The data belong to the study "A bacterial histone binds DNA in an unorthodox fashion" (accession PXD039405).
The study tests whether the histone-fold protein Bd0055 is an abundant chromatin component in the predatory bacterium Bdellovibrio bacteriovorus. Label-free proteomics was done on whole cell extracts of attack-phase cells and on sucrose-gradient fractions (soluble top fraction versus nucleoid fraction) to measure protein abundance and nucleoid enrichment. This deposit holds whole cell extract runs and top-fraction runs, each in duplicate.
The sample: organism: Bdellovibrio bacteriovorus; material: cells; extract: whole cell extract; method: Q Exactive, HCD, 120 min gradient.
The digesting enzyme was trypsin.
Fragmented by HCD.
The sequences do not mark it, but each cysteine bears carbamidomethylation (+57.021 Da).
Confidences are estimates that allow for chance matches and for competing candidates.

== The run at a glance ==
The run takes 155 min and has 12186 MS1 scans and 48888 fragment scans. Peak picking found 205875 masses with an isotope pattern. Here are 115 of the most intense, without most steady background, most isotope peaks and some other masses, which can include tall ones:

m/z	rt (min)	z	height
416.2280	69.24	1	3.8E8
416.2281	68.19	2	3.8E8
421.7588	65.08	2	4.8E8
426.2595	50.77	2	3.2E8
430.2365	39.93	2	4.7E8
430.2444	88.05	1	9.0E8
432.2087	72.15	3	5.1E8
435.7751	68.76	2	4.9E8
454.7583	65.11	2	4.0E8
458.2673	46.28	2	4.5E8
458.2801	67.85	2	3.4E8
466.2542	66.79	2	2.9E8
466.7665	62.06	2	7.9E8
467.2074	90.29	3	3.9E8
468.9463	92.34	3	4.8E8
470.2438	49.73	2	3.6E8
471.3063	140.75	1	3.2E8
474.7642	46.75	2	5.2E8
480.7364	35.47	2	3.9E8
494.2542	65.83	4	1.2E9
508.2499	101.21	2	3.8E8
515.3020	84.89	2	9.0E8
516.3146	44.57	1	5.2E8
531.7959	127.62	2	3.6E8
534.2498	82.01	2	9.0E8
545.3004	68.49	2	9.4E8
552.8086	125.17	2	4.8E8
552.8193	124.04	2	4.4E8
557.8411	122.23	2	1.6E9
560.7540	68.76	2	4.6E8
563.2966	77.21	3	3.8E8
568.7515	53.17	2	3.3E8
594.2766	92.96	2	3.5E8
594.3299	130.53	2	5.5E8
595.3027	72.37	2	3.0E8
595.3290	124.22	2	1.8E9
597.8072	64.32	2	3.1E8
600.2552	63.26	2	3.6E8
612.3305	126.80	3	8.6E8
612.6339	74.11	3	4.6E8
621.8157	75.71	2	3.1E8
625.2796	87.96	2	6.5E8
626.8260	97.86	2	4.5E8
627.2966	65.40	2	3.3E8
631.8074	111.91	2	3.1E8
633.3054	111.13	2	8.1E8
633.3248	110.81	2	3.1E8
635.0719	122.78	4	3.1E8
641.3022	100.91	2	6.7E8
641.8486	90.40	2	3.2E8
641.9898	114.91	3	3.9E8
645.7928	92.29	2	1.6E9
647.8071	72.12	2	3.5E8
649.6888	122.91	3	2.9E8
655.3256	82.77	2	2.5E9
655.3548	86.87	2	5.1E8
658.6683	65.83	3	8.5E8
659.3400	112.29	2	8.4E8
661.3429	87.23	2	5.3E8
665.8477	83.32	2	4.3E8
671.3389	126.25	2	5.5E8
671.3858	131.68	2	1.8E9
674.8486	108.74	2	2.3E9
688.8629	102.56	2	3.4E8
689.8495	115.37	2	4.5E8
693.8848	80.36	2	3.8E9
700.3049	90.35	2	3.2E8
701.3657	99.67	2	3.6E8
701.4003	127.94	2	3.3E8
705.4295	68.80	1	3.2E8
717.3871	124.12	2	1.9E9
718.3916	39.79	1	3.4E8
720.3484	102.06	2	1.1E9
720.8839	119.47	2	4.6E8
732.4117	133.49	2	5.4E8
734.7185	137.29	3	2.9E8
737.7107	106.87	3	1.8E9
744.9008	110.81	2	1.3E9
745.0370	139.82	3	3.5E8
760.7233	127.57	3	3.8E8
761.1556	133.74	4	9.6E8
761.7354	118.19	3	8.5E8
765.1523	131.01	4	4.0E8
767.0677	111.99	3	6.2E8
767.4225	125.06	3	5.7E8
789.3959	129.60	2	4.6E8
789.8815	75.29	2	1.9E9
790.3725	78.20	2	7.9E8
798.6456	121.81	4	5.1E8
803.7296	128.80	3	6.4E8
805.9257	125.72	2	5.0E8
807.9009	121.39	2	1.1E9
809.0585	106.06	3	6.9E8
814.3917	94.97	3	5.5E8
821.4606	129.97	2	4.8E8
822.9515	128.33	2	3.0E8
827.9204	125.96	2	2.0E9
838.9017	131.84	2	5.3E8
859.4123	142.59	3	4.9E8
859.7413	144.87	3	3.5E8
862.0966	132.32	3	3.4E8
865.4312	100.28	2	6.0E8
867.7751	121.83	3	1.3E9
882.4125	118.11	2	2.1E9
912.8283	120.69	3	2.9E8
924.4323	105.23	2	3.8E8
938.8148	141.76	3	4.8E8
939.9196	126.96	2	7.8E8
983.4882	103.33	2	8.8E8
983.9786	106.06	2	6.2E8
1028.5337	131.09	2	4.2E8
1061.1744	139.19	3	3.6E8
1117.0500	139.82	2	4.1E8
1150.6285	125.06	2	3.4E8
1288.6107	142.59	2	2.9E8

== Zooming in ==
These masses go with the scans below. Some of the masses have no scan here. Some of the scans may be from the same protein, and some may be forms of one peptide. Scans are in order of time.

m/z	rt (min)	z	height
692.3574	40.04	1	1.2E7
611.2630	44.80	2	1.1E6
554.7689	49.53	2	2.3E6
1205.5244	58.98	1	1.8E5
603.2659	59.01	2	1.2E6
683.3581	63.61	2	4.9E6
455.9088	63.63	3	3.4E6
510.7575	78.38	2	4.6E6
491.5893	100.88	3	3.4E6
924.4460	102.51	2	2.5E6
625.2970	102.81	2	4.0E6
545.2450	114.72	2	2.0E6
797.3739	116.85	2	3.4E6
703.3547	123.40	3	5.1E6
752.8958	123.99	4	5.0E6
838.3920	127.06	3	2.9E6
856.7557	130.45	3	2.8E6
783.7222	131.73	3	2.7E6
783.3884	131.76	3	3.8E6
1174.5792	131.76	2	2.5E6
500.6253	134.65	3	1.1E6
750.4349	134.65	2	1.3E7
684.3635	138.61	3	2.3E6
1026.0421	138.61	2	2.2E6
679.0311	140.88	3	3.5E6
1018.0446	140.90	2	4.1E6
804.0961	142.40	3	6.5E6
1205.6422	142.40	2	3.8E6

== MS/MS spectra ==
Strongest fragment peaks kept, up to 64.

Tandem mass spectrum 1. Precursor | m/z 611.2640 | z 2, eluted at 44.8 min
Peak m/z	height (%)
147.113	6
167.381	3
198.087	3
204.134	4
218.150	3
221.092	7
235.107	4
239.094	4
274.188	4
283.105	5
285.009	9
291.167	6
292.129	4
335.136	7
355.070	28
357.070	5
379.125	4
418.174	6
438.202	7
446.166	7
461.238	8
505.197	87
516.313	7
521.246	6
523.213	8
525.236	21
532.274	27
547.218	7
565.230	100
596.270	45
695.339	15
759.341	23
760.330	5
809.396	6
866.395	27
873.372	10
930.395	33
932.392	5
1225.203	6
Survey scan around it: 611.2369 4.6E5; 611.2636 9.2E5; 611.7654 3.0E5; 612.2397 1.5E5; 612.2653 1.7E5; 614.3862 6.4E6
Fragment assignments: 147.113 (y1) | 204.134 (y2) | 291.167 (y3) | 438.202 (y4) | 525.236 (y5) | 596.270 (y6) | 759.341 (y7) | 873.372 (y8) | 930.395 (y9) | 292.129 (b3) | 461.238 (y5-64) | 532.274 (y6-64) | 695.339 (y7-64) | 866.395 (y9-64) | 446.166 (b5-17) | 335.136 (internal YGN) | 379.125 (internal SM(ox)SG)
Interpretation: GAYGNYASM(ox)SGK (0.99)

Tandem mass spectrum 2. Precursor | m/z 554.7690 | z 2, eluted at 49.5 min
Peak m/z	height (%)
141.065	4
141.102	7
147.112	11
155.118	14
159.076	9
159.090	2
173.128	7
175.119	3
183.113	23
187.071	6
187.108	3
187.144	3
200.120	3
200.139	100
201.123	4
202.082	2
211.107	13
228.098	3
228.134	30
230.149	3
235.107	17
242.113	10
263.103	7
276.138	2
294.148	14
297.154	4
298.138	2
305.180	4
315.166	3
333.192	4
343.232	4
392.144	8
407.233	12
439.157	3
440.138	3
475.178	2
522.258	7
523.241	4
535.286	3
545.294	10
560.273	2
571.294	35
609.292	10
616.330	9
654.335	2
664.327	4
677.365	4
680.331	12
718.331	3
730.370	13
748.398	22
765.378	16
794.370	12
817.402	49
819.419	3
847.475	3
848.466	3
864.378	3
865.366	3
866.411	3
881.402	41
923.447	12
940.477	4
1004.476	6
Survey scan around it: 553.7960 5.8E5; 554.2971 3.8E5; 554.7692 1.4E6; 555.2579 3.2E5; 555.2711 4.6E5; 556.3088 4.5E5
Fragment assignments: 147.112 (y1) | 294.148 (y2) | 407.233 (y3) | 522.258 (y4) | 609.292 (y5) | 680.331 (y6) | 794.370 (y7) | 881.402 (y8) | 228.134 (b2) | 315.166 (b3) | 230.149 (y2-64) | 276.138 (y2-18) | 343.232 (y3-64) | 545.294 (y5-64) | 616.330 (y6-64) | 730.370 (y7-64) | 817.402 (y8-64) | 864.378 (y8-17) | 211.107 (b2-17) | 297.154 (b3-18) | 298.138 (b3-17) | 200.139 (a2) | 141.065 (internal AS-18) | 159.076 (internal AS) | 173.128 (internal LS-28) | 183.113 (internal LS-18) | 201.123 (internal LS) | 202.082 (internal SN)
Interpretation: NLSNASDLM(ox)K (0.99)

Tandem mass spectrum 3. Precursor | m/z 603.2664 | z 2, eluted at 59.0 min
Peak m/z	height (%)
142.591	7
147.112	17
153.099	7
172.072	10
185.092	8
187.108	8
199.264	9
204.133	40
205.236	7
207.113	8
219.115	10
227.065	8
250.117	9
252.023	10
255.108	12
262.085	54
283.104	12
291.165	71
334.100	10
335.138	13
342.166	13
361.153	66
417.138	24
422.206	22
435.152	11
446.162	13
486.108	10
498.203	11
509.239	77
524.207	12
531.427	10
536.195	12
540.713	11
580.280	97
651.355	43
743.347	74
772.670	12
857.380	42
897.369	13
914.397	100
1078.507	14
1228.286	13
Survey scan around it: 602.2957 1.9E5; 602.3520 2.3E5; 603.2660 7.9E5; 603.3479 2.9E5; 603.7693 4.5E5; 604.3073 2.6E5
Relative to scan 1, this peptide measures about 16.00 Da lighter. The peaks in common include that scan's y1, y2 and y3. Moved by the same mass: that scan's y4 to 422.206, y5 to 509.239, y6 to 580.280, y8 to 857.380, y9 to 914.397.
Fragment assignments: 147.112 (y1) | 204.133 (y2) | 291.165 (y3) | 422.206 (y4) | 509.239 (y5) | 580.280 (y6) | 857.380 (y8) | 914.397 (y9) | 187.108 (y2-17) | 446.162 (b5-17) | 172.072 (internal GN)
Interpretation: GAYGNYASMSGK (0.99)

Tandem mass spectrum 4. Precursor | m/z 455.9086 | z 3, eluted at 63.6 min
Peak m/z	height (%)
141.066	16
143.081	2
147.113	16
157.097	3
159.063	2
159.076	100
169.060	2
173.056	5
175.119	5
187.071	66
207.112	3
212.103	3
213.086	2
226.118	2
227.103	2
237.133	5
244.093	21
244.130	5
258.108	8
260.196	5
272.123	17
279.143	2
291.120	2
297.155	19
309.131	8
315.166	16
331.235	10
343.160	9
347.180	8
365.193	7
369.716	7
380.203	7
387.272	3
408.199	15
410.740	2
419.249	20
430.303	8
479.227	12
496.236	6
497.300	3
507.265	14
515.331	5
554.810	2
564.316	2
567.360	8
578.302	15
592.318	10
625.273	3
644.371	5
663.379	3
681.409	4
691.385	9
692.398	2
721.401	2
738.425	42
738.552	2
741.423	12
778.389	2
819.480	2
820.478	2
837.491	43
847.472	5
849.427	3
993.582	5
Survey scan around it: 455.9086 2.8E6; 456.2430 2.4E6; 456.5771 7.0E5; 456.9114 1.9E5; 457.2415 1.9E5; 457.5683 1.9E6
Fragment assignments: 147.113 (y1) | 260.196 (y2) | 331.235 (y3) | 430.303 (y4) | 567.360 (y5) | 681.409 (y6) | 738.425 (y7) | 369.716 (y7(2+)) | 837.491 (y8) | 419.249 (y8(2+)) | 993.582 (y10) | 497.300 (y10(2+)) | 554.810 (y11(2+)) | 187.071 (b2) | 258.108 (b3) | 721.401 (y7-17) | 410.740 (y8-17(2+)) | 169.060 (b2-18) | 159.076 (a2) | 143.081 (internal AA) | 157.097 (internal GV) | 173.056 (internal DG) | 237.133 (internal HV) | 244.093 (internal ADG) | 272.123 (internal DGV) | 309.131 (internal GNH) | 343.160 (internal ADGV) | 408.199 (internal VGNH)
Interpretation: DAADGVVGNHVAIK (0.99)

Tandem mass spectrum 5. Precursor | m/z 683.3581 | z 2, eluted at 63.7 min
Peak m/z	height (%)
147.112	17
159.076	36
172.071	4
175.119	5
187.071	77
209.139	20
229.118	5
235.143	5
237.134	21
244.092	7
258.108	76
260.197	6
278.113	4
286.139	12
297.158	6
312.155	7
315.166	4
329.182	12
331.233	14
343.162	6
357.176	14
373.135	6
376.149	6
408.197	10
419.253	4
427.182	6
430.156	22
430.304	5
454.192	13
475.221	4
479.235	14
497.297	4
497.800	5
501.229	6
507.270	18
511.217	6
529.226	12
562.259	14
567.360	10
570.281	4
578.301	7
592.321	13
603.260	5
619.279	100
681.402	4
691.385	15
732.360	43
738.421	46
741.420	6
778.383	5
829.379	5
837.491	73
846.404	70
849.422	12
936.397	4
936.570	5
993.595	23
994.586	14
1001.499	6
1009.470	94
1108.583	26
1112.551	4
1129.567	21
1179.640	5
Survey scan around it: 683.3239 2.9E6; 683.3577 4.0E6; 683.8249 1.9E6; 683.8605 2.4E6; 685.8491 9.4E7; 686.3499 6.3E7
The same neutral mass as scan 4, at another charge and at about the same time. Recurring here: that scan's y4, y5, y6, y7, y8, y8(2+), y10 and y10(2+).
Fragment assignments: 147.112 (y1) | 260.197 (y2) | 331.233 (y3) | 430.304 (y4) | 567.360 (y5) | 681.402 (y6) | 738.421 (y7) | 837.491 (y8) | 419.253 (y8(2+)) | 936.570 (y9) | 993.595 (y10) | 497.297 (y10(2+)) | 1179.640 (y12) | 187.071 (b2) | 258.108 (b3) | 373.135 (b4) | 430.156 (b5) | 529.226 (b6) | 511.217 (b6-18) | 159.076 (a2) | 501.229 (a6) | 172.071 (internal GN) | 209.139 (internal HV-28) | 237.134 (internal HV) | 244.092 (internal ADG) | 343.162 (internal ADGV) | 408.197 (internal VGNH) | 497.800 (y10(2+) iso1)
Interpretation: DAADGVVGNHVAIK (0.99)
Likely also present: AGEVYNLGGNSER (2+, m/z 683.32): 175.119 (y1) | 357.176 (b4) | 562.259 (y5) | 619.279 (y6) | 732.360 (y7) | 846.404 (y8) | 1009.470 (y9)

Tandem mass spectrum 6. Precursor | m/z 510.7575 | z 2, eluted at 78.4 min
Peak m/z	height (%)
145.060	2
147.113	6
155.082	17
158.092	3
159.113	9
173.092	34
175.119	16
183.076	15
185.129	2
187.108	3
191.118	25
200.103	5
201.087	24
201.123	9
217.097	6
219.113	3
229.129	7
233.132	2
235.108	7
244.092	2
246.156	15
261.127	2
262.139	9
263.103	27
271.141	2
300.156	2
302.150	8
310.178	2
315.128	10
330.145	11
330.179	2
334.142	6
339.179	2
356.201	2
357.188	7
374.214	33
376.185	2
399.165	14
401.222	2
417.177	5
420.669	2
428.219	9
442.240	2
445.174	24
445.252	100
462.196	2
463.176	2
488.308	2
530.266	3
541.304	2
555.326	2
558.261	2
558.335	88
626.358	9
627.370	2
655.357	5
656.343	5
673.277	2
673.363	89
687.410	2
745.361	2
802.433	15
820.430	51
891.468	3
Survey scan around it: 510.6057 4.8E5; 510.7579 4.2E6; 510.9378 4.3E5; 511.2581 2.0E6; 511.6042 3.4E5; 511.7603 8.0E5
Fragment assignments: 175.119 (y1) | 246.156 (y2) | 374.214 (y3) | 445.252 (y4) | 558.335 (y5) | 673.363 (y6) | 820.430 (y7) | 891.468 (y8) | 201.087 (b2) | 158.092 (y1-17) | 229.129 (y2-17) | 356.201 (y3-18) | 357.188 (y3-17) | 541.304 (y5-17) | 655.357 (y6-18) | 183.076 (b2-18) | 330.145 (b3-18) | 445.174 (b4-18) | 558.261 (b5-18) | 173.092 (a2) | 185.129 (internal LA) | 191.118 (internal AF-28) | 200.103 (internal AQ) | 219.113 (internal AF) | 235.108 (internal FD-28) | 263.103 (internal FD) | 271.141 (internal AQA) | 300.156 (internal DLA) | 334.142 (internal AFD) | 376.185 (internal FDL)
Interpretation: EAFDLAQAR (0.99)

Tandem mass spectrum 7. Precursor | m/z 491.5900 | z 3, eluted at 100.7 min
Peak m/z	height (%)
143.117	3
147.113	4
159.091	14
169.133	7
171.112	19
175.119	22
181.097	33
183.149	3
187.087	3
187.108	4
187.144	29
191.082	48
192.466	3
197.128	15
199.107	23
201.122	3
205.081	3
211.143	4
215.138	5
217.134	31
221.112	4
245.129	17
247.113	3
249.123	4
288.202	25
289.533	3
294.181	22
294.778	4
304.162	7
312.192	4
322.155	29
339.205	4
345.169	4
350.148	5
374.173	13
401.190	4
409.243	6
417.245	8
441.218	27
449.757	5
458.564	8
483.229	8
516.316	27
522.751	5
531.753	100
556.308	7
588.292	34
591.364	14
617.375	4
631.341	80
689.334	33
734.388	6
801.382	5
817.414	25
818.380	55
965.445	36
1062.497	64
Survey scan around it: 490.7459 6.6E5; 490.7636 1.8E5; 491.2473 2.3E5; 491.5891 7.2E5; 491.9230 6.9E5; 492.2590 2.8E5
Fragment assignments: 175.119 (y1) | 304.162 (y2) | 441.218 (y3) | 221.112 (y3(2+)) | 588.292 (y4) | 689.334 (y5) | 345.169 (y5(2+)) | 818.380 (y6) | 965.445 (y7) | 483.229 (y7(2+)) | 1062.497 (y8) | 531.753 (y8(2+)) | 458.564 (y11(3+)) | 197.128 (b2) | 522.751 (y8-18(2+)) | 169.133 (a2) | 171.112 (internal PT-28) | 181.097 (internal PT-18) | 183.149 (internal LP-28) | 187.144 (internal TL-28) | 199.107 (internal PT) | 211.143 (internal LP) | 215.138 (internal TL) | 217.134 (internal PF-28) | 245.129 (internal PF) | 249.123 (internal TF) | 294.181 (internal PTL-18) | 312.192 (internal PTL) | 374.173 (internal PFE) | 409.243 (internal PTLP)
Interpretation: VPTLPFETFHER (0.99)

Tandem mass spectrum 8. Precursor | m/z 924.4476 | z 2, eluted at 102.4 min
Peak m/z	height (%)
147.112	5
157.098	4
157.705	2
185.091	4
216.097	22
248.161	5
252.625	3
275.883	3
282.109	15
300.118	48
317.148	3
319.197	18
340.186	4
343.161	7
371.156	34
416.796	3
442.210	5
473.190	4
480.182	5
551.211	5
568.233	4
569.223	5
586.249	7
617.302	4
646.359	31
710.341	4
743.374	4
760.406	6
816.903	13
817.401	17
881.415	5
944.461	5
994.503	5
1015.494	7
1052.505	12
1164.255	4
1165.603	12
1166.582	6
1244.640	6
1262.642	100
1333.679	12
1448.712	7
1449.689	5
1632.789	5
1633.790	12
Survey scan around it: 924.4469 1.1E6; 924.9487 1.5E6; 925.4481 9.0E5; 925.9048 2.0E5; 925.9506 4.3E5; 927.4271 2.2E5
Fragment assignments: 147.112 (y1) | 248.161 (y2) | 319.197 (y3) | 646.359 (y6) | 760.406 (y7) | 1052.505 (y9) | 1165.603 (y10) | 1262.642 (y11) | 1333.679 (y12) | 1448.712 (y13) | 1632.789 (y15) | 816.903 (y15(2+)) | 216.097 (b2) | 586.249 (b6) | 743.374 (y7-17) | 1244.640 (y11-18) | 568.233 (b6-18) | 569.223 (b6-17) | 157.098 (internal PS-28) | 185.091 (internal PS) | 282.109 (internal PSD-18) | 300.118 (internal PSD) | 340.186 (internal PLE) | 371.156 (internal PSDA) | 442.210 (internal NPMV) | 817.401 (y15(2+) iso1)
Interpretation: TNPSDAPLEYNPMVATK (0.99)

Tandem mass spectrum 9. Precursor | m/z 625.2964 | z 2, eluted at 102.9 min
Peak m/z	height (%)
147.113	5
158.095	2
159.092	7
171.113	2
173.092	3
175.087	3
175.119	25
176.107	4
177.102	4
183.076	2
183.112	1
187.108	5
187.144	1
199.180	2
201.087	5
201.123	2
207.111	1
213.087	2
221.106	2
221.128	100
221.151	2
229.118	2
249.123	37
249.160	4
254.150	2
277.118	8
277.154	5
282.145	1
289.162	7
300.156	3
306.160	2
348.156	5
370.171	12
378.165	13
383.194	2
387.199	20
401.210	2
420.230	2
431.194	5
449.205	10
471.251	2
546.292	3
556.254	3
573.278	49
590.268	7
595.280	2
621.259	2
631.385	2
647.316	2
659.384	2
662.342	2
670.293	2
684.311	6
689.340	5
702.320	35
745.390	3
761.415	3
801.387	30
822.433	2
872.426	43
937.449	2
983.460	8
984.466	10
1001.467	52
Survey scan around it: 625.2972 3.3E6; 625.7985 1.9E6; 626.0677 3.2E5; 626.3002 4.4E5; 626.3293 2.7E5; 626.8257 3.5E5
Fragment assignments: 175.119 (y1) | 387.199 (y3) | 573.278 (y4) | 702.320 (y5) | 801.387 (y6) | 872.426 (y7) | 1001.467 (y8) | 249.123 (b2) | 378.165 (b3) | 449.205 (b4) | 158.095 (y1-17) | 370.171 (y3-17) | 556.254 (y4-17) | 684.311 (y5-18) | 983.460 (y8-18) | 431.194 (b4-18) | 221.128 (a2) | 171.113 (internal AV) | 173.092 (internal EA-28) | 183.076 (internal EA-18) | 201.087 (internal EA) | 201.123 (internal VE-28) | 213.087 (internal PD) | 229.118 (internal VE) | 277.118 (internal FE) | 282.145 (internal EAV-18) | 300.156 (internal EAV) | 348.156 (internal FEA) | 159.092 (W immonium)
Interpretation: TFEAVEWPDR (0.99)

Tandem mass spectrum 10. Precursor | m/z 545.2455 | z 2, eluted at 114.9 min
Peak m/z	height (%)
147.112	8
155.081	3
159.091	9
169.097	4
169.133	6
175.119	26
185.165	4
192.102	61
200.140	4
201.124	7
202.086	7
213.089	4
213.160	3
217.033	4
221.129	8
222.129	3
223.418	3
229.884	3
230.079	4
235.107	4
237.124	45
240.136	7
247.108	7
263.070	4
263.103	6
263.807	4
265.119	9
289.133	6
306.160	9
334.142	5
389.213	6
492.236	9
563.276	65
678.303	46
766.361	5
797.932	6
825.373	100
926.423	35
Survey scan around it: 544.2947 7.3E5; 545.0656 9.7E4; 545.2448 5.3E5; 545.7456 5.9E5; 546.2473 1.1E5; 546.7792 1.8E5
Fragment assignments: 175.119 (y1) | 306.160 (y2) | 492.236 (y3) | 563.276 (y4) | 678.303 (y5) | 825.373 (y6) | 926.423 (y7) | 265.119 (b2) | 289.133 (y2-17) | 247.108 (b2-18) | 237.124 (a2) | 235.107 (internal FD-28) | 263.103 (internal FD) | 334.142 (internal FDA) | 159.091 (W immonium)
Interpretation: YTFDAWMR (0.99)

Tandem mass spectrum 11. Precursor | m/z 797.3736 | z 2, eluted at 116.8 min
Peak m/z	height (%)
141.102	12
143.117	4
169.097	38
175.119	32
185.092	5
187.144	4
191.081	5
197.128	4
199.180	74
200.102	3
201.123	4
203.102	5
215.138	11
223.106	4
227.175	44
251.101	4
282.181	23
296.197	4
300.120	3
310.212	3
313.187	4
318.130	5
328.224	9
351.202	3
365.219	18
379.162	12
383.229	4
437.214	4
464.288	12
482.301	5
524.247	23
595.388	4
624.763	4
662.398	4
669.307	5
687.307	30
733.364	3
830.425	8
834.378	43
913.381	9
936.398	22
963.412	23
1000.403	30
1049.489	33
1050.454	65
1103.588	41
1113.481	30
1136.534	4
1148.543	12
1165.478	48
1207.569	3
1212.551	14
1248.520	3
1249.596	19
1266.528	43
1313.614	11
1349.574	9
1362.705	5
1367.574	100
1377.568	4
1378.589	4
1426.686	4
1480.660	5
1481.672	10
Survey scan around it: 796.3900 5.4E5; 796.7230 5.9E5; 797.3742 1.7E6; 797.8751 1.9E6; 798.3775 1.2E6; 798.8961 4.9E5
Fragment assignments: 175.119 (y1) | 437.214 (y3) | 524.247 (y4) | 687.307 (y5) | 834.378 (y6) | 963.412 (y7) | 1050.454 (y8) | 1165.478 (y9) | 1266.528 (y10) | 1367.574 (y11) | 1480.660 (y12) | 227.175 (b2) | 328.224 (b3) | 1248.520 (y10-18) | 624.763 (y10-18(2+)) | 1349.574 (y11-18) | 310.212 (b3-18) | 199.180 (a2) | 185.092 (internal TT-18) | 187.144 (internal LT-28) | 197.128 (internal LT-18) | 203.102 (internal TT) | 215.138 (internal LT) | 223.106 (internal YS-28) | 251.101 (internal YS) | 300.120 (internal TTD-18) | 318.130 (internal TTD)
Interpretation: ILTTDSEFYSFDR (0.99)

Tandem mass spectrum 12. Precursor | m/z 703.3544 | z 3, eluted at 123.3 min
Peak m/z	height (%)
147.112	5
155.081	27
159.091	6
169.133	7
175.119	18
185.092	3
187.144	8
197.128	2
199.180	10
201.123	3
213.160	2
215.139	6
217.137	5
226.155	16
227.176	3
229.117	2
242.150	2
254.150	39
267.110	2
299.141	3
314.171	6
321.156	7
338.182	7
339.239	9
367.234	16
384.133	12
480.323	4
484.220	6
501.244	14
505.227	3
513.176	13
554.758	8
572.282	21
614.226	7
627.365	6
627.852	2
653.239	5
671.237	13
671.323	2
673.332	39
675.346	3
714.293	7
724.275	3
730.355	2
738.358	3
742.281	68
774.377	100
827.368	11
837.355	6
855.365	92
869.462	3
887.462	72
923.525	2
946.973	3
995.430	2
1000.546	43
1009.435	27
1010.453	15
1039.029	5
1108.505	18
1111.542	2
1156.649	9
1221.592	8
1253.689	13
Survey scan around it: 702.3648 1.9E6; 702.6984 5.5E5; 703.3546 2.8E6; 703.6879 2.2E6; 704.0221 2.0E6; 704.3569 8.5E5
Fragment assignments: 175.119 (y1) | 338.182 (y2) | 501.244 (y3) | 572.282 (y4) | 673.332 (y5) | 774.377 (y6) | 887.462 (y7) | 1000.546 (y8) | 1253.689 (y11) | 384.133 (b3) | 513.176 (b4) | 614.226 (b5) | 742.281 (b7) | 855.365 (b8) | 1009.435 (b10) | 505.227 (b10(2+)) | 1108.505 (b11) | 554.758 (b11(2+)) | 1221.592 (b12) | 321.156 (y2-17) | 484.220 (y3-17) | 653.239 (b6-18) | 724.275 (b7-18) | 837.355 (b8-18) | 827.368 (a8) | 155.081 (internal PG) | 187.144 (internal IT-28) | 197.128 (internal IT-18) | 199.180 (internal LI-28) | 213.160 (internal VL) | 215.139 (internal IT) | 227.176 (internal LI) | 242.150 (internal GAI) | 254.150 (internal PGV) | 267.110 (internal HE) | 367.234 (internal IPGV)
Interpretation: DMHETGAIPGVLITTAYYR (0.99)

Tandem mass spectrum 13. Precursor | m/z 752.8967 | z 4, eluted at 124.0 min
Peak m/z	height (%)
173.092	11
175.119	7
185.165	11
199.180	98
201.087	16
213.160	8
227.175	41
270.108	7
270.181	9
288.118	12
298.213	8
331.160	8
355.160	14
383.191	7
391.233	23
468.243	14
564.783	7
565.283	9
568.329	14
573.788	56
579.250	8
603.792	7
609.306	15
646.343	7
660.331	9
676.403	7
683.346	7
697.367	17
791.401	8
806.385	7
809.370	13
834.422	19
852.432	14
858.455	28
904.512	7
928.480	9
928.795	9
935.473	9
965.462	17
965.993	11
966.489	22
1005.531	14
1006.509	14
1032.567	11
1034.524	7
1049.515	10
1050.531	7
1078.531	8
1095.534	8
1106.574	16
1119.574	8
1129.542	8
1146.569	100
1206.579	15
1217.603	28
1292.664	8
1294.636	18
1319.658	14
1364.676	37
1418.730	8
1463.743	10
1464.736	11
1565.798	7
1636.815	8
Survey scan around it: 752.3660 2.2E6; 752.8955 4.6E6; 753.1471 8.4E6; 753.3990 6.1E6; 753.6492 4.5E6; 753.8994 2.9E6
Fragment assignments: 175.119 (y1) | 568.329 (y4) | 697.367 (y5) | 834.422 (y6) | 935.473 (y7) | 468.243 (y7(2+)) | 1049.515 (y8) | 1146.569 (y9) | 573.788 (y9(2+)) | 1217.603 (y10) | 609.306 (y10(2+)) | 1364.676 (y11) | 1463.743 (y12) | 965.993 (y16(2+)) | 1034.524 (y17(2+)) | 227.175 (b2) | 298.213 (b3) | 1129.542 (y9-17) | 564.783 (y9-18(2+)) | 199.180 (a2) | 173.092 (internal AE-28) | 185.165 (internal IV-28) | 201.087 (internal AE) | 213.160 (internal IV) | 270.108 (internal AES-18) | 288.118 (internal AES) | 355.160 (internal PEQ) | 579.250 (internal PNTHE) | 565.283 (y9-18(2+) iso1) | 966.489 (y16(2+) iso1) | 1464.736 (y12 iso1)
Interpretation: LIAESLNLSHPEQIVFAPNTHEFVFR (0.99)

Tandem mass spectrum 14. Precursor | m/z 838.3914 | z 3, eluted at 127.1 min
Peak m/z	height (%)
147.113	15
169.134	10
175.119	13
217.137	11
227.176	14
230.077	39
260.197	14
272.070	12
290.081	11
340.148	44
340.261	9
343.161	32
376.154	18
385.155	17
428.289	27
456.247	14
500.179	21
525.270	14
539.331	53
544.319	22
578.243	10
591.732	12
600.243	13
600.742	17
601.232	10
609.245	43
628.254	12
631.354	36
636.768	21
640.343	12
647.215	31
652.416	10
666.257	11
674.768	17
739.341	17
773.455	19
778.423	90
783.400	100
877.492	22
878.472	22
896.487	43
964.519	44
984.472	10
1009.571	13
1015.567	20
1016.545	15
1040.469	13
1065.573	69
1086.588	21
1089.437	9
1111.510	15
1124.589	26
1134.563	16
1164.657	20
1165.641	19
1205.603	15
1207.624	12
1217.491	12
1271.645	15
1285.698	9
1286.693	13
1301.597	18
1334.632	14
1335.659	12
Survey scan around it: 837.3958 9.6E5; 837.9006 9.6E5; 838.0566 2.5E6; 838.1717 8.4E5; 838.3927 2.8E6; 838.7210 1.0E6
Fragment assignments: 175.119 (y1) | 544.319 (y5) | 631.354 (y6) | 778.423 (y7) | 877.492 (y8) | 964.519 (y9) | 1065.573 (y10) | 666.257 (b13-18(2+))
Interpretation: TNGSGSDHGFNQM(ox)VTSVFSGAIQR (0.90)

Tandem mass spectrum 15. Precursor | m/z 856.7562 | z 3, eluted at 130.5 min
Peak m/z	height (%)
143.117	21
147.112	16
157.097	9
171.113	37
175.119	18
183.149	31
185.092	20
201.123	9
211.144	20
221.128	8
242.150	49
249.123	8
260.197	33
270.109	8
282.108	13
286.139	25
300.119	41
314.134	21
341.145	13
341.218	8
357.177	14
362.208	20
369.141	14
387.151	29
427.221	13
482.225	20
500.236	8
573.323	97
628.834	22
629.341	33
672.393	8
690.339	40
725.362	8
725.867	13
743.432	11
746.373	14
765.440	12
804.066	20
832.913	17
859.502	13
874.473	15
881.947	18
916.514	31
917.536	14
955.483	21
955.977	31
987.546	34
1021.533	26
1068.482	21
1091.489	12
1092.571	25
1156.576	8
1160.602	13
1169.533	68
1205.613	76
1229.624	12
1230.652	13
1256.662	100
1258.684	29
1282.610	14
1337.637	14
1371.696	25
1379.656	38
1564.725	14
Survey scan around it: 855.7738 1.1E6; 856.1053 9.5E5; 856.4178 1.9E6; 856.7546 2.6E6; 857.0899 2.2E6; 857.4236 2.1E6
Fragment assignments: 147.112 (y1) | 260.197 (y2) | 573.323 (y5) | 672.393 (y6) | 743.432 (y7) | 874.473 (y8) | 1021.533 (y9) | 1092.571 (y10) | 1229.624 (y11) | 725.362 (y13(2+)) | 1564.725 (y14) | 881.947 (y16(2+)) | 955.483 (y17(2+)) | 1156.576 (y21(2+)) | 282.108 (internal PSD-18) | 300.119 (internal PSD) | 314.134 (internal PTD) | 387.151 (internal PSDS) | 427.221 (internal PTDL) | 500.236 (internal PSDSL) | 725.867 (y13(2+) iso1) | 955.977 (y17(2+) iso1)
Interpretation: SAPSDSLFVVDGYHAFMAVPTDLK isolated at M+1 (0.99)

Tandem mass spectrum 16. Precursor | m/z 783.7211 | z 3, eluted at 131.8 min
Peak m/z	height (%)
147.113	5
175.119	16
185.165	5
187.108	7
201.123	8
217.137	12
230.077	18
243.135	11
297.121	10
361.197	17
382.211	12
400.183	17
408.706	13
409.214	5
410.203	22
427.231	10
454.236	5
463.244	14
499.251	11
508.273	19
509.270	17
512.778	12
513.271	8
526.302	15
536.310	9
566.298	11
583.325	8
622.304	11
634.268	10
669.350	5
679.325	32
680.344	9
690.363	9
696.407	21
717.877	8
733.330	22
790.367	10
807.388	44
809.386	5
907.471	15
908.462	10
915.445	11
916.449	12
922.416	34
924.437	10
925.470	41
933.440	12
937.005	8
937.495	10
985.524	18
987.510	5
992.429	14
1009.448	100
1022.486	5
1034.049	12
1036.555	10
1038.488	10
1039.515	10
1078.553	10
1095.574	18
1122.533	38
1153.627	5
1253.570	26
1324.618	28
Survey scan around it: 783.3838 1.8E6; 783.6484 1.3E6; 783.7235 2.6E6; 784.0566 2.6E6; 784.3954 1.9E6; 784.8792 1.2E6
Fragment assignments: 175.119 (y1) | 361.197 (y2) | 508.273 (y3) | 622.304 (y4) | 679.325 (y5) | 807.388 (y6) | 922.416 (y7) | 1009.448 (y8) | 1122.533 (y9) | 1253.570 (y10) | 1324.618 (y11) | 427.231 (b4) | 526.302 (b5) | 583.325 (b6) | 696.407 (b7) | 925.470 (b9) | 1095.574 (b11) | 790.367 (y6-17) | 992.429 (y8-17) | 297.121 (b3-17) | 409.214 (b4-18) | 410.203 (b4-17) | 509.270 (b5-17) | 566.298 (b6-17) | 907.471 (b9-18) | 908.462 (b9-17) | 1078.553 (b11-17) | 201.123 (internal IS) | 230.077 (internal ND) | 400.183 (internal GIND)
Interpretation: QQGLVGINDVAMISDQGNFWR isolated at M+1 (0.99)

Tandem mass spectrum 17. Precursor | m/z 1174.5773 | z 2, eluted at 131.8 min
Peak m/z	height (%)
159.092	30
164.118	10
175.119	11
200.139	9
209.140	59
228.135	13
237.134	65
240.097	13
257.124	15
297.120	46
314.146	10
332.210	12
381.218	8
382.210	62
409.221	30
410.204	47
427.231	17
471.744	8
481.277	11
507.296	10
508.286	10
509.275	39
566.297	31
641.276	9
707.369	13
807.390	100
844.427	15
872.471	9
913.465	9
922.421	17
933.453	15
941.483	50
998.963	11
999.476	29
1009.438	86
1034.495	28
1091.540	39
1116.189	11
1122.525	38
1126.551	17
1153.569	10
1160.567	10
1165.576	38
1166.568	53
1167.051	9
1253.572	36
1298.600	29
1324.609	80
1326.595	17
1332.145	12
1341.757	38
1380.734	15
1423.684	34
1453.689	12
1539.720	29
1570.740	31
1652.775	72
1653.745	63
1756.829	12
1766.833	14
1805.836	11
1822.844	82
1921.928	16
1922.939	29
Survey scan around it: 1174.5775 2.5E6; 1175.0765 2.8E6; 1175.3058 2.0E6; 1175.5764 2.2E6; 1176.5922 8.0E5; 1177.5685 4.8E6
Fragment assignments: 175.119 (y1) | 807.390 (y6) | 922.421 (y7) | 1009.438 (y8) | 1122.525 (y9) | 1253.572 (y10) | 1324.609 (y11) | 1423.684 (y12) | 1652.775 (y14) | 1822.844 (y16) | 1921.928 (y17) | 257.124 (b2) | 314.146 (b3) | 427.231 (b4) | 1805.836 (y16-17) | 240.097 (b2-17) | 297.120 (b3-17) | 409.221 (b4-18) | 410.204 (b4-17) | 508.286 (b5-18) | 509.275 (b5-17) | 566.297 (b6-17) | 1165.576 (prec-18(2+)) | 200.139 (internal IN-28) | 228.135 (internal IN) | 159.092 (W immonium) | 1922.939 (y17 iso1)
Interpretation: QQGLVGINDVAMISDQGNFWR (0.99)

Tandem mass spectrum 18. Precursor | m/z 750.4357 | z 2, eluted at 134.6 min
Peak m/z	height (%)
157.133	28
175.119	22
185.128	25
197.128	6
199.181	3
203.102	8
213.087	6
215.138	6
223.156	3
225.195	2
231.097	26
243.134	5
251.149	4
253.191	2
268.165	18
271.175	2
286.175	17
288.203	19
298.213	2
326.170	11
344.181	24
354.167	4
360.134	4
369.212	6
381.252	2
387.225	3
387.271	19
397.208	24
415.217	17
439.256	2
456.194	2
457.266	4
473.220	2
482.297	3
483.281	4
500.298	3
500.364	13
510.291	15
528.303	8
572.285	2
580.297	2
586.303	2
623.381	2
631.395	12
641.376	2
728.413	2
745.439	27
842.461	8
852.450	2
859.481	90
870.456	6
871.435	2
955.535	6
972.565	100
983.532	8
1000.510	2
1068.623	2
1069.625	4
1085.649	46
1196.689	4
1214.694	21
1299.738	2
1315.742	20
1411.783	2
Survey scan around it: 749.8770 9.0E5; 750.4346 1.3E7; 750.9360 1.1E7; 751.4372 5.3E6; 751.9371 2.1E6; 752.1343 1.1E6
Fragment assignments: 175.119 (y1) | 288.203 (y2) | 387.271 (y3) | 631.395 (y5) | 745.439 (y6) | 859.481 (y7) | 972.565 (y8) | 1085.649 (y9) | 1214.694 (y10) | 1315.742 (y11) | 185.128 (b2) | 286.175 (b3) | 415.217 (b4) | 528.303 (b5) | 1000.510 (b9) | 271.175 (y2-17) | 728.413 (y6-17) | 842.461 (y7-17) | 955.535 (y8-17) | 1068.623 (y9-17) | 1196.689 (y10-18) | 268.165 (b3-18) | 397.208 (b4-18) | 510.291 (b5-18) | 623.381 (b6-18) | 852.450 (b8-17) | 157.133 (a2) | 387.225 (a4) | 197.128 (internal LT-18) | 203.102 (internal TE-28) | 213.087 (internal TE-18) | 215.138 (internal LT) | 231.097 (internal TE) | 243.134 (internal EL) | 326.170 (internal LTE-18) | 344.181 (internal LTE) | 360.134 (internal NNM) | 457.266 (internal LTEL) | 473.220 (internal LNNM)
Interpretation: ALTELLNNMLVIR (0.99)

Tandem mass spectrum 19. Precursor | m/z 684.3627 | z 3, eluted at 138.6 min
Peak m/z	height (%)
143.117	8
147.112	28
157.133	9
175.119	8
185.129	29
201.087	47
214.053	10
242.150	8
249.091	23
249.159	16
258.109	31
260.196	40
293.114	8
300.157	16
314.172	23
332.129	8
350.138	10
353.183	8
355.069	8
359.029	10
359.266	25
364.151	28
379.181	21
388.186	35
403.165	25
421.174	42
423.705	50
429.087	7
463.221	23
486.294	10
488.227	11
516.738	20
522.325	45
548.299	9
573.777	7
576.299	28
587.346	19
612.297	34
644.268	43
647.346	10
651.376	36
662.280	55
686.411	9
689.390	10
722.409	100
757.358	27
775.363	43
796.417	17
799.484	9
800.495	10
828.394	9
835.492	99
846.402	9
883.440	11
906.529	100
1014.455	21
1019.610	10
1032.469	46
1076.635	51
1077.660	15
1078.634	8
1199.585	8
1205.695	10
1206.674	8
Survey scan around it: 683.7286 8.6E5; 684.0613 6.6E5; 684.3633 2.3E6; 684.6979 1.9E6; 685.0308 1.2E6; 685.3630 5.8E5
Fragment assignments: 147.112 (y1) | 260.196 (y2) | 359.266 (y3) | 522.325 (y4) | 651.376 (y5) | 722.409 (y6) | 835.492 (y7) | 906.529 (y8) | 1019.610 (y9) | 1076.635 (y10) | 249.091 (b2) | 350.138 (b3) | 421.174 (b4) | 662.280 (b7) | 775.363 (b8) | 846.402 (b9) | 1032.469 (b11) | 332.129 (b3-18) | 403.165 (b4-18) | 644.268 (b7-18) | 757.358 (b8-18) | 828.394 (b9-18) | 1014.455 (b11-18) | 157.133 (internal LA-28) | 185.129 (internal LA) | 201.087 (internal AE) | 242.150 (internal GLA) | 258.109 (internal AEG) | 293.114 (internal EY) | 300.157 (internal EGL) | 314.172 (internal LAE) | 364.151 (internal AEY) | 463.221 (internal AEYV)
Interpretation: TM(ox)TAPGSLAEGLALAEYVLK (0.99)
Likely also present: YIVEALIQYGVIVTPLEK (3+, m/z 683.40): 486.294 (y4) | 576.299 (b5) | 686.411 (y6) | 689.390 (b6)

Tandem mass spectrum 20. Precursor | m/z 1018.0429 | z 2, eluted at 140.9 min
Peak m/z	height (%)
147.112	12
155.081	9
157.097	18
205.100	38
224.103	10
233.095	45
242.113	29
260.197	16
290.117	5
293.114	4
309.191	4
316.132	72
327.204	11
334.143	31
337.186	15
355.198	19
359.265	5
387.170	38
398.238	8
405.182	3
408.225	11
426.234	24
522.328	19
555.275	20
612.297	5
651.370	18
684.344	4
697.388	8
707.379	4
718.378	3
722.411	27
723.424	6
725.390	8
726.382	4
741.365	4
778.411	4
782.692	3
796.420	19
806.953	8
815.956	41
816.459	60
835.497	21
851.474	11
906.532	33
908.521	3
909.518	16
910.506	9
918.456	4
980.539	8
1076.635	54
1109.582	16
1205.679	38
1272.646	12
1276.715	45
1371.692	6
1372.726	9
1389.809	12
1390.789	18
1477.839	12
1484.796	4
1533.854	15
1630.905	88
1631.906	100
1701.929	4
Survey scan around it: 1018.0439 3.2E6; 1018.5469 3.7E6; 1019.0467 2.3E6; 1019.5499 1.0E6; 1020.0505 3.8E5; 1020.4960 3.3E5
Against scan 19, this peptide measures about 16.00 Da lighter. Recurring here: that scan's y2, y3, y4, y5, y6, y7, y8 and y10. Shifted by that mass: that scan's b2 to 233.095, b3 to 334.143, b4 to 405.182.
Fragment assignments: 147.112 (y1) | 260.197 (y2) | 359.265 (y3) | 522.328 (y4) | 651.370 (y5) | 722.411 (y6) | 835.497 (y7) | 906.532 (y8) | 1076.635 (y10) | 1205.679 (y11) | 1276.715 (y12) | 1389.809 (y13) | 1533.854 (y15) | 1630.905 (y16) | 815.956 (y16(2+)) | 1701.929 (y17) | 851.474 (y17(2+)) | 233.095 (b2) | 334.143 (b3) | 405.182 (b4) | 806.953 (y16-18(2+)) | 316.132 (b3-18) | 387.170 (b4-18) | 741.365 (b8-18) | 205.100 (a2) | 155.081 (internal PG) | 224.103 (internal PGS-18) | 242.113 (internal PGS) | 293.114 (internal EY) | 355.198 (internal PGSL) | 426.234 (internal PGSLA) | 555.275 (internal PGSLAE) | 816.459 (y16(2+) iso1) | 1631.906 (y16 iso1)
Interpretation: TMTAPGSLAEGLALAEYVLK (0.99)

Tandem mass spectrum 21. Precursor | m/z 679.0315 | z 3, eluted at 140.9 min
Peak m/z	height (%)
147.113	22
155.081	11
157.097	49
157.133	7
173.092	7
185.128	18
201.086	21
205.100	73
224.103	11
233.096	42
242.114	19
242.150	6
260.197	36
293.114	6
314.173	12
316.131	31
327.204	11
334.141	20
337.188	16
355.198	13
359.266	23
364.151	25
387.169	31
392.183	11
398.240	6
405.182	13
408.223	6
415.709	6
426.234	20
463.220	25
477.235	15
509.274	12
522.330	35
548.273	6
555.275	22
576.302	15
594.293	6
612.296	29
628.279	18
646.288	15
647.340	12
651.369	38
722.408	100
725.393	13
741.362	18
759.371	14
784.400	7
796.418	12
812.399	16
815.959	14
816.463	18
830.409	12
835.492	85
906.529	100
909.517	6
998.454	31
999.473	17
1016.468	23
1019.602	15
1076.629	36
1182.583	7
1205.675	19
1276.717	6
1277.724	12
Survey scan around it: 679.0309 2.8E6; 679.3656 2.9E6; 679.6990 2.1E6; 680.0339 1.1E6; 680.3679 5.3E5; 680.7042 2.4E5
Same neutral mass as scan 20, at another charge and at about the same time. Recurring here: that scan's y5, y6, y7, y8, y10, y11, y12 and y16(2+).
Fragment assignments: 147.113 (y1) | 260.197 (y2) | 359.266 (y3) | 522.330 (y4) | 651.369 (y5) | 722.408 (y6) | 835.492 (y7) | 906.529 (y8) | 1076.629 (y10) | 1205.675 (y11) | 1276.717 (y12) | 815.959 (y16(2+)) | 233.096 (b2) | 334.141 (b3) | 405.182 (b4) | 646.288 (b7) | 759.371 (b8) | 830.409 (b9) | 1016.468 (b11) | 316.131 (b3-18) | 387.169 (b4-18) | 628.279 (b7-18) | 741.362 (b8-18) | 812.399 (b9-18) | 998.454 (b11-18) | 1182.583 (b13-18) | 205.100 (a2) | 155.081 (internal PG) | 157.133 (internal LA-28) | 173.092 (internal TA) | 185.128 (internal LA) | 201.086 (internal AE) | 224.103 (internal PGS-18) | 242.114 (internal PGS) | 242.150 (internal GLA) | 293.114 (internal EY) | 314.173 (internal LAE) | 355.198 (internal PGSL) | 364.151 (internal AEY) | 392.183 (internal EYV) | 426.234 (internal PGSLA) | 463.220 (internal AEYV) | 477.235 (internal LAEY) | 555.275 (internal PGSLAE) | 816.463 (y16(2+) iso1)
Interpretation: TMTAPGSLAEGLALAEYVLK (0.99)

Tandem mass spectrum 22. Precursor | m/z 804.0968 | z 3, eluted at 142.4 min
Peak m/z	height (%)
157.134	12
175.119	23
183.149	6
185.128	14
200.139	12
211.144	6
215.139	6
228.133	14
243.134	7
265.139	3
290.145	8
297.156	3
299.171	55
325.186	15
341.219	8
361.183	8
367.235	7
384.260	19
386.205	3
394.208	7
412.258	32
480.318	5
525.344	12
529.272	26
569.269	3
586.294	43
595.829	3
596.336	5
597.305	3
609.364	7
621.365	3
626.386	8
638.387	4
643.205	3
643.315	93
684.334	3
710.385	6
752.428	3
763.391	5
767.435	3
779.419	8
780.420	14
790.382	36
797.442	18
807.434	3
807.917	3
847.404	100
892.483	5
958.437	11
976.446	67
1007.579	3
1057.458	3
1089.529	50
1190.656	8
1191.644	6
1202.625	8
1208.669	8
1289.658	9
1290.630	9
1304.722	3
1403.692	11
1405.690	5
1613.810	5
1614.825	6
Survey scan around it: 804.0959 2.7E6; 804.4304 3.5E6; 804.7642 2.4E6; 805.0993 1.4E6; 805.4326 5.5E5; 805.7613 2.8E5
Fragment assignments: 175.119 (y1) | 290.145 (y2) | 361.183 (y3) | 529.272 (y5) | 265.139 (y5(2+)) | 586.294 (y6) | 643.315 (y7) | 790.382 (y8) | 847.404 (y9) | 976.446 (y10) | 1089.529 (y11) | 1202.625 (y12) | 1289.658 (y13) | 1403.692 (y14) | 1613.810 (y16) | 185.128 (b2) | 299.171 (b3) | 412.258 (b4) | 525.344 (b5) | 626.386 (b6) | 797.442 (b8) | 1007.579 (b10) | 1208.669 (b12) | 569.269 (y6-17) | 958.437 (y10-18) | 609.364 (b6-17) | 780.420 (b8-17) | 1190.656 (b12-18) | 1191.644 (b12-17) | 1304.722 (b13-17) | 157.134 (a2) | 384.260 (a4) | 183.149 (internal PL-28) | 200.139 (internal LN-28) | 211.144 (internal PL) | 215.139 (internal LT) | 228.133 (internal LN) | 243.134 (internal LE) | 297.156 (internal GPAA) | 325.186 (internal NPL) | 341.219 (internal LNI) | 386.205 (internal LTGN) | 638.387 (internal PLNSLL) | 1614.825 (y16 iso1)
Interpretation: ALNILTGNPLNSLLEGFGGPAADR (0.99)

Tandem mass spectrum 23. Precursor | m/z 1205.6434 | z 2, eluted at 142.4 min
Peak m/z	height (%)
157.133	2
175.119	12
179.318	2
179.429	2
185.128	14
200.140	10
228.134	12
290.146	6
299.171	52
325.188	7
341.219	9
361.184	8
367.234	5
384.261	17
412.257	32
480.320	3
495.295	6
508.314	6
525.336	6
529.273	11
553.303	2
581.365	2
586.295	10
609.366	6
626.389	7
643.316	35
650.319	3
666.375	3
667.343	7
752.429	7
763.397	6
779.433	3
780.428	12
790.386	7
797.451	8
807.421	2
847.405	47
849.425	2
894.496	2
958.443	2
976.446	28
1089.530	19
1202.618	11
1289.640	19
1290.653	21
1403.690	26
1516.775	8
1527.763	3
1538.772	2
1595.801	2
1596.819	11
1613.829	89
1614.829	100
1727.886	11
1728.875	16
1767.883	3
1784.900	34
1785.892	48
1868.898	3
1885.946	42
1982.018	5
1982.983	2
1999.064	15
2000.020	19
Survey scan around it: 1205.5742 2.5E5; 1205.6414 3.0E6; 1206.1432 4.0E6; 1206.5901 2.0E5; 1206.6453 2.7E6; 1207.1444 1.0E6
The same neutral mass as scan 22, at another charge and at about the same time. The peaks in common include scan 22's y8, y9, y10, y11, y12, y13, y14 and y16.
Fragment assignments: 175.119 (y1) | 290.146 (y2) | 361.184 (y3) | 529.273 (y5) | 586.295 (y6) | 643.316 (y7) | 790.386 (y8) | 847.405 (y9) | 976.446 (y10) | 1089.530 (y11) | 1202.618 (y12) | 1289.640 (y13) | 1403.690 (y14) | 1516.775 (y15) | 1613.829 (y16) | 807.421 (y16(2+)) | 1727.886 (y17) | 1784.900 (y18) | 1885.946 (y19) | 185.128 (b2) | 299.171 (b3) | 412.257 (b4) | 525.336 (b5) | 626.389 (b6) | 797.451 (b8) | 894.496 (b9) | 958.443 (y10-18) | 1595.801 (y16-18) | 1596.819 (y16-17) | 1767.883 (y18-17) | 1868.898 (y19-17) | 1982.018 (y20-17) | 508.314 (b5-17) | 609.366 (b6-17) | 666.375 (b7-17) | 779.433 (b8-18) | 780.428 (b8-17) | 157.133 (a2) | 384.261 (a4) | 200.140 (internal LN-28) | 228.134 (internal LN) | 325.188 (internal NPL) | 341.219 (internal LNI) | 1290.653 (y13 iso1) | 1614.829 (y16 iso1) | 1785.892 (y18 iso1)
Interpretation: ALNILTGNPLNSLLEGFGGPAADR (0.99)

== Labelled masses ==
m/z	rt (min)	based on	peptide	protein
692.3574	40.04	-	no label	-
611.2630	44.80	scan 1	GAYGNYASM(ox)SGK	Uncharacterized protein (Q6MNS7)
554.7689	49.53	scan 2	NLSNASDLM(ox)K	Uncharacterized protein (Q6MNS7)
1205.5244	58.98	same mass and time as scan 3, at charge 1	GAYGNYASMSGK	Uncharacterized protein (Q6MNS7)
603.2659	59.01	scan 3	GAYGNYASMSGK	Uncharacterized protein (Q6MNS7)
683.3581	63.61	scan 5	DAADGVVGNHVAIK	Uncharacterized protein (Q6MNS7)
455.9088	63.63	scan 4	DAADGVVGNHVAIK	Uncharacterized protein (Q6MNS7)
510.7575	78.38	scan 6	EAFDLAQAR	Uncharacterized protein (Q6MNS7)
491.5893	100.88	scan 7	VPTLPFETFHER	Aminotransferase class V domain-containing protein (Q6MIU3)
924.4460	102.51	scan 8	TNPSDAPLEYNPMVATK	Uncharacterized protein (Q6MNS7)
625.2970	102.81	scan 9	TFEAVEWPDR	Uncharacterized protein (Q6MNS7)
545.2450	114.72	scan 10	YTFDAWMR	Uncharacterized protein (Q6MNS7)
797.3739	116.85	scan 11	ILTTDSEFYSFDR	Aminotransferase class V domain-containing protein (Q6MIU3)
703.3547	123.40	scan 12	DMHETGAIPGVLITTAYYR	Uncharacterized protein (Q6MNS7)
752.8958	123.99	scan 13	LIAESLNLSHPEQIVFAPNTHEFVFR	Aminotransferase class V domain-containing protein (Q6MIU3)
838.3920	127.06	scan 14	TNGSGSDHGFNQM(ox)VTSVFSGAIQR	a variant or close relative of Uncharacterized protein (Q6MNS7)
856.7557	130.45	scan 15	SAPSDSLFVVDGYHAFMAVPTDLK isolated at M+1	Aminotransferase class V domain-containing protein (Q6MIU3)
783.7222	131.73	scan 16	QQGLVGINDVAMISDQGNFWR isolated at M+1	Uncharacterized protein (Q6MNS7)
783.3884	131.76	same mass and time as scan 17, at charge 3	QQGLVGINDVAMISDQGNFWR	Uncharacterized protein (Q6MNS7)
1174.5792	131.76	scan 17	QQGLVGINDVAMISDQGNFWR	Uncharacterized protein (Q6MNS7)
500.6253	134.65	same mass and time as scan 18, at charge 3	ALTELLNNMLVIR	Uncharacterized protein (Q6MNS7)
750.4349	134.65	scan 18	ALTELLNNMLVIR	Uncharacterized protein (Q6MNS7)
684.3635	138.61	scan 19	TM(ox)TAPGSLAEGLALAEYVLK	Uncharacterized protein (Q6MNS7)
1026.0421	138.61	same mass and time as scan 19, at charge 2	TM(ox)TAPGSLAEGLALAEYVLK	Uncharacterized protein (Q6MNS7)
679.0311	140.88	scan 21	TMTAPGSLAEGLALAEYVLK	Uncharacterized protein (Q6MNS7)
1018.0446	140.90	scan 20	TMTAPGSLAEGLALAEYVLK	Uncharacterized protein (Q6MNS7)
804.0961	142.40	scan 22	ALNILTGNPLNSLLEGFGGPAADR	Uncharacterized protein (Q6MNS7)
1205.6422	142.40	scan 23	ALNILTGNPLNSLLEGFGGPAADR	Uncharacterized protein (Q6MNS7)

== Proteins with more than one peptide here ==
- Scans 1, 2, 3, 4, 5, 6, 8, 9, 10, 12, 14, 16, 17, 18, 19, 20, 21, 22 and 23: 13 peptides of Uncharacterized protein (Bd1160, Q6MNS7) or of its close relatives.
- Scans 7, 11, 13 and 15: 4 peptides of Aminotransferase class V domain-containing protein (Bd3055, Q6MIU3). These scans cover residues 64-89, 102-114, 130-141 and 175-198 of its 382 residues.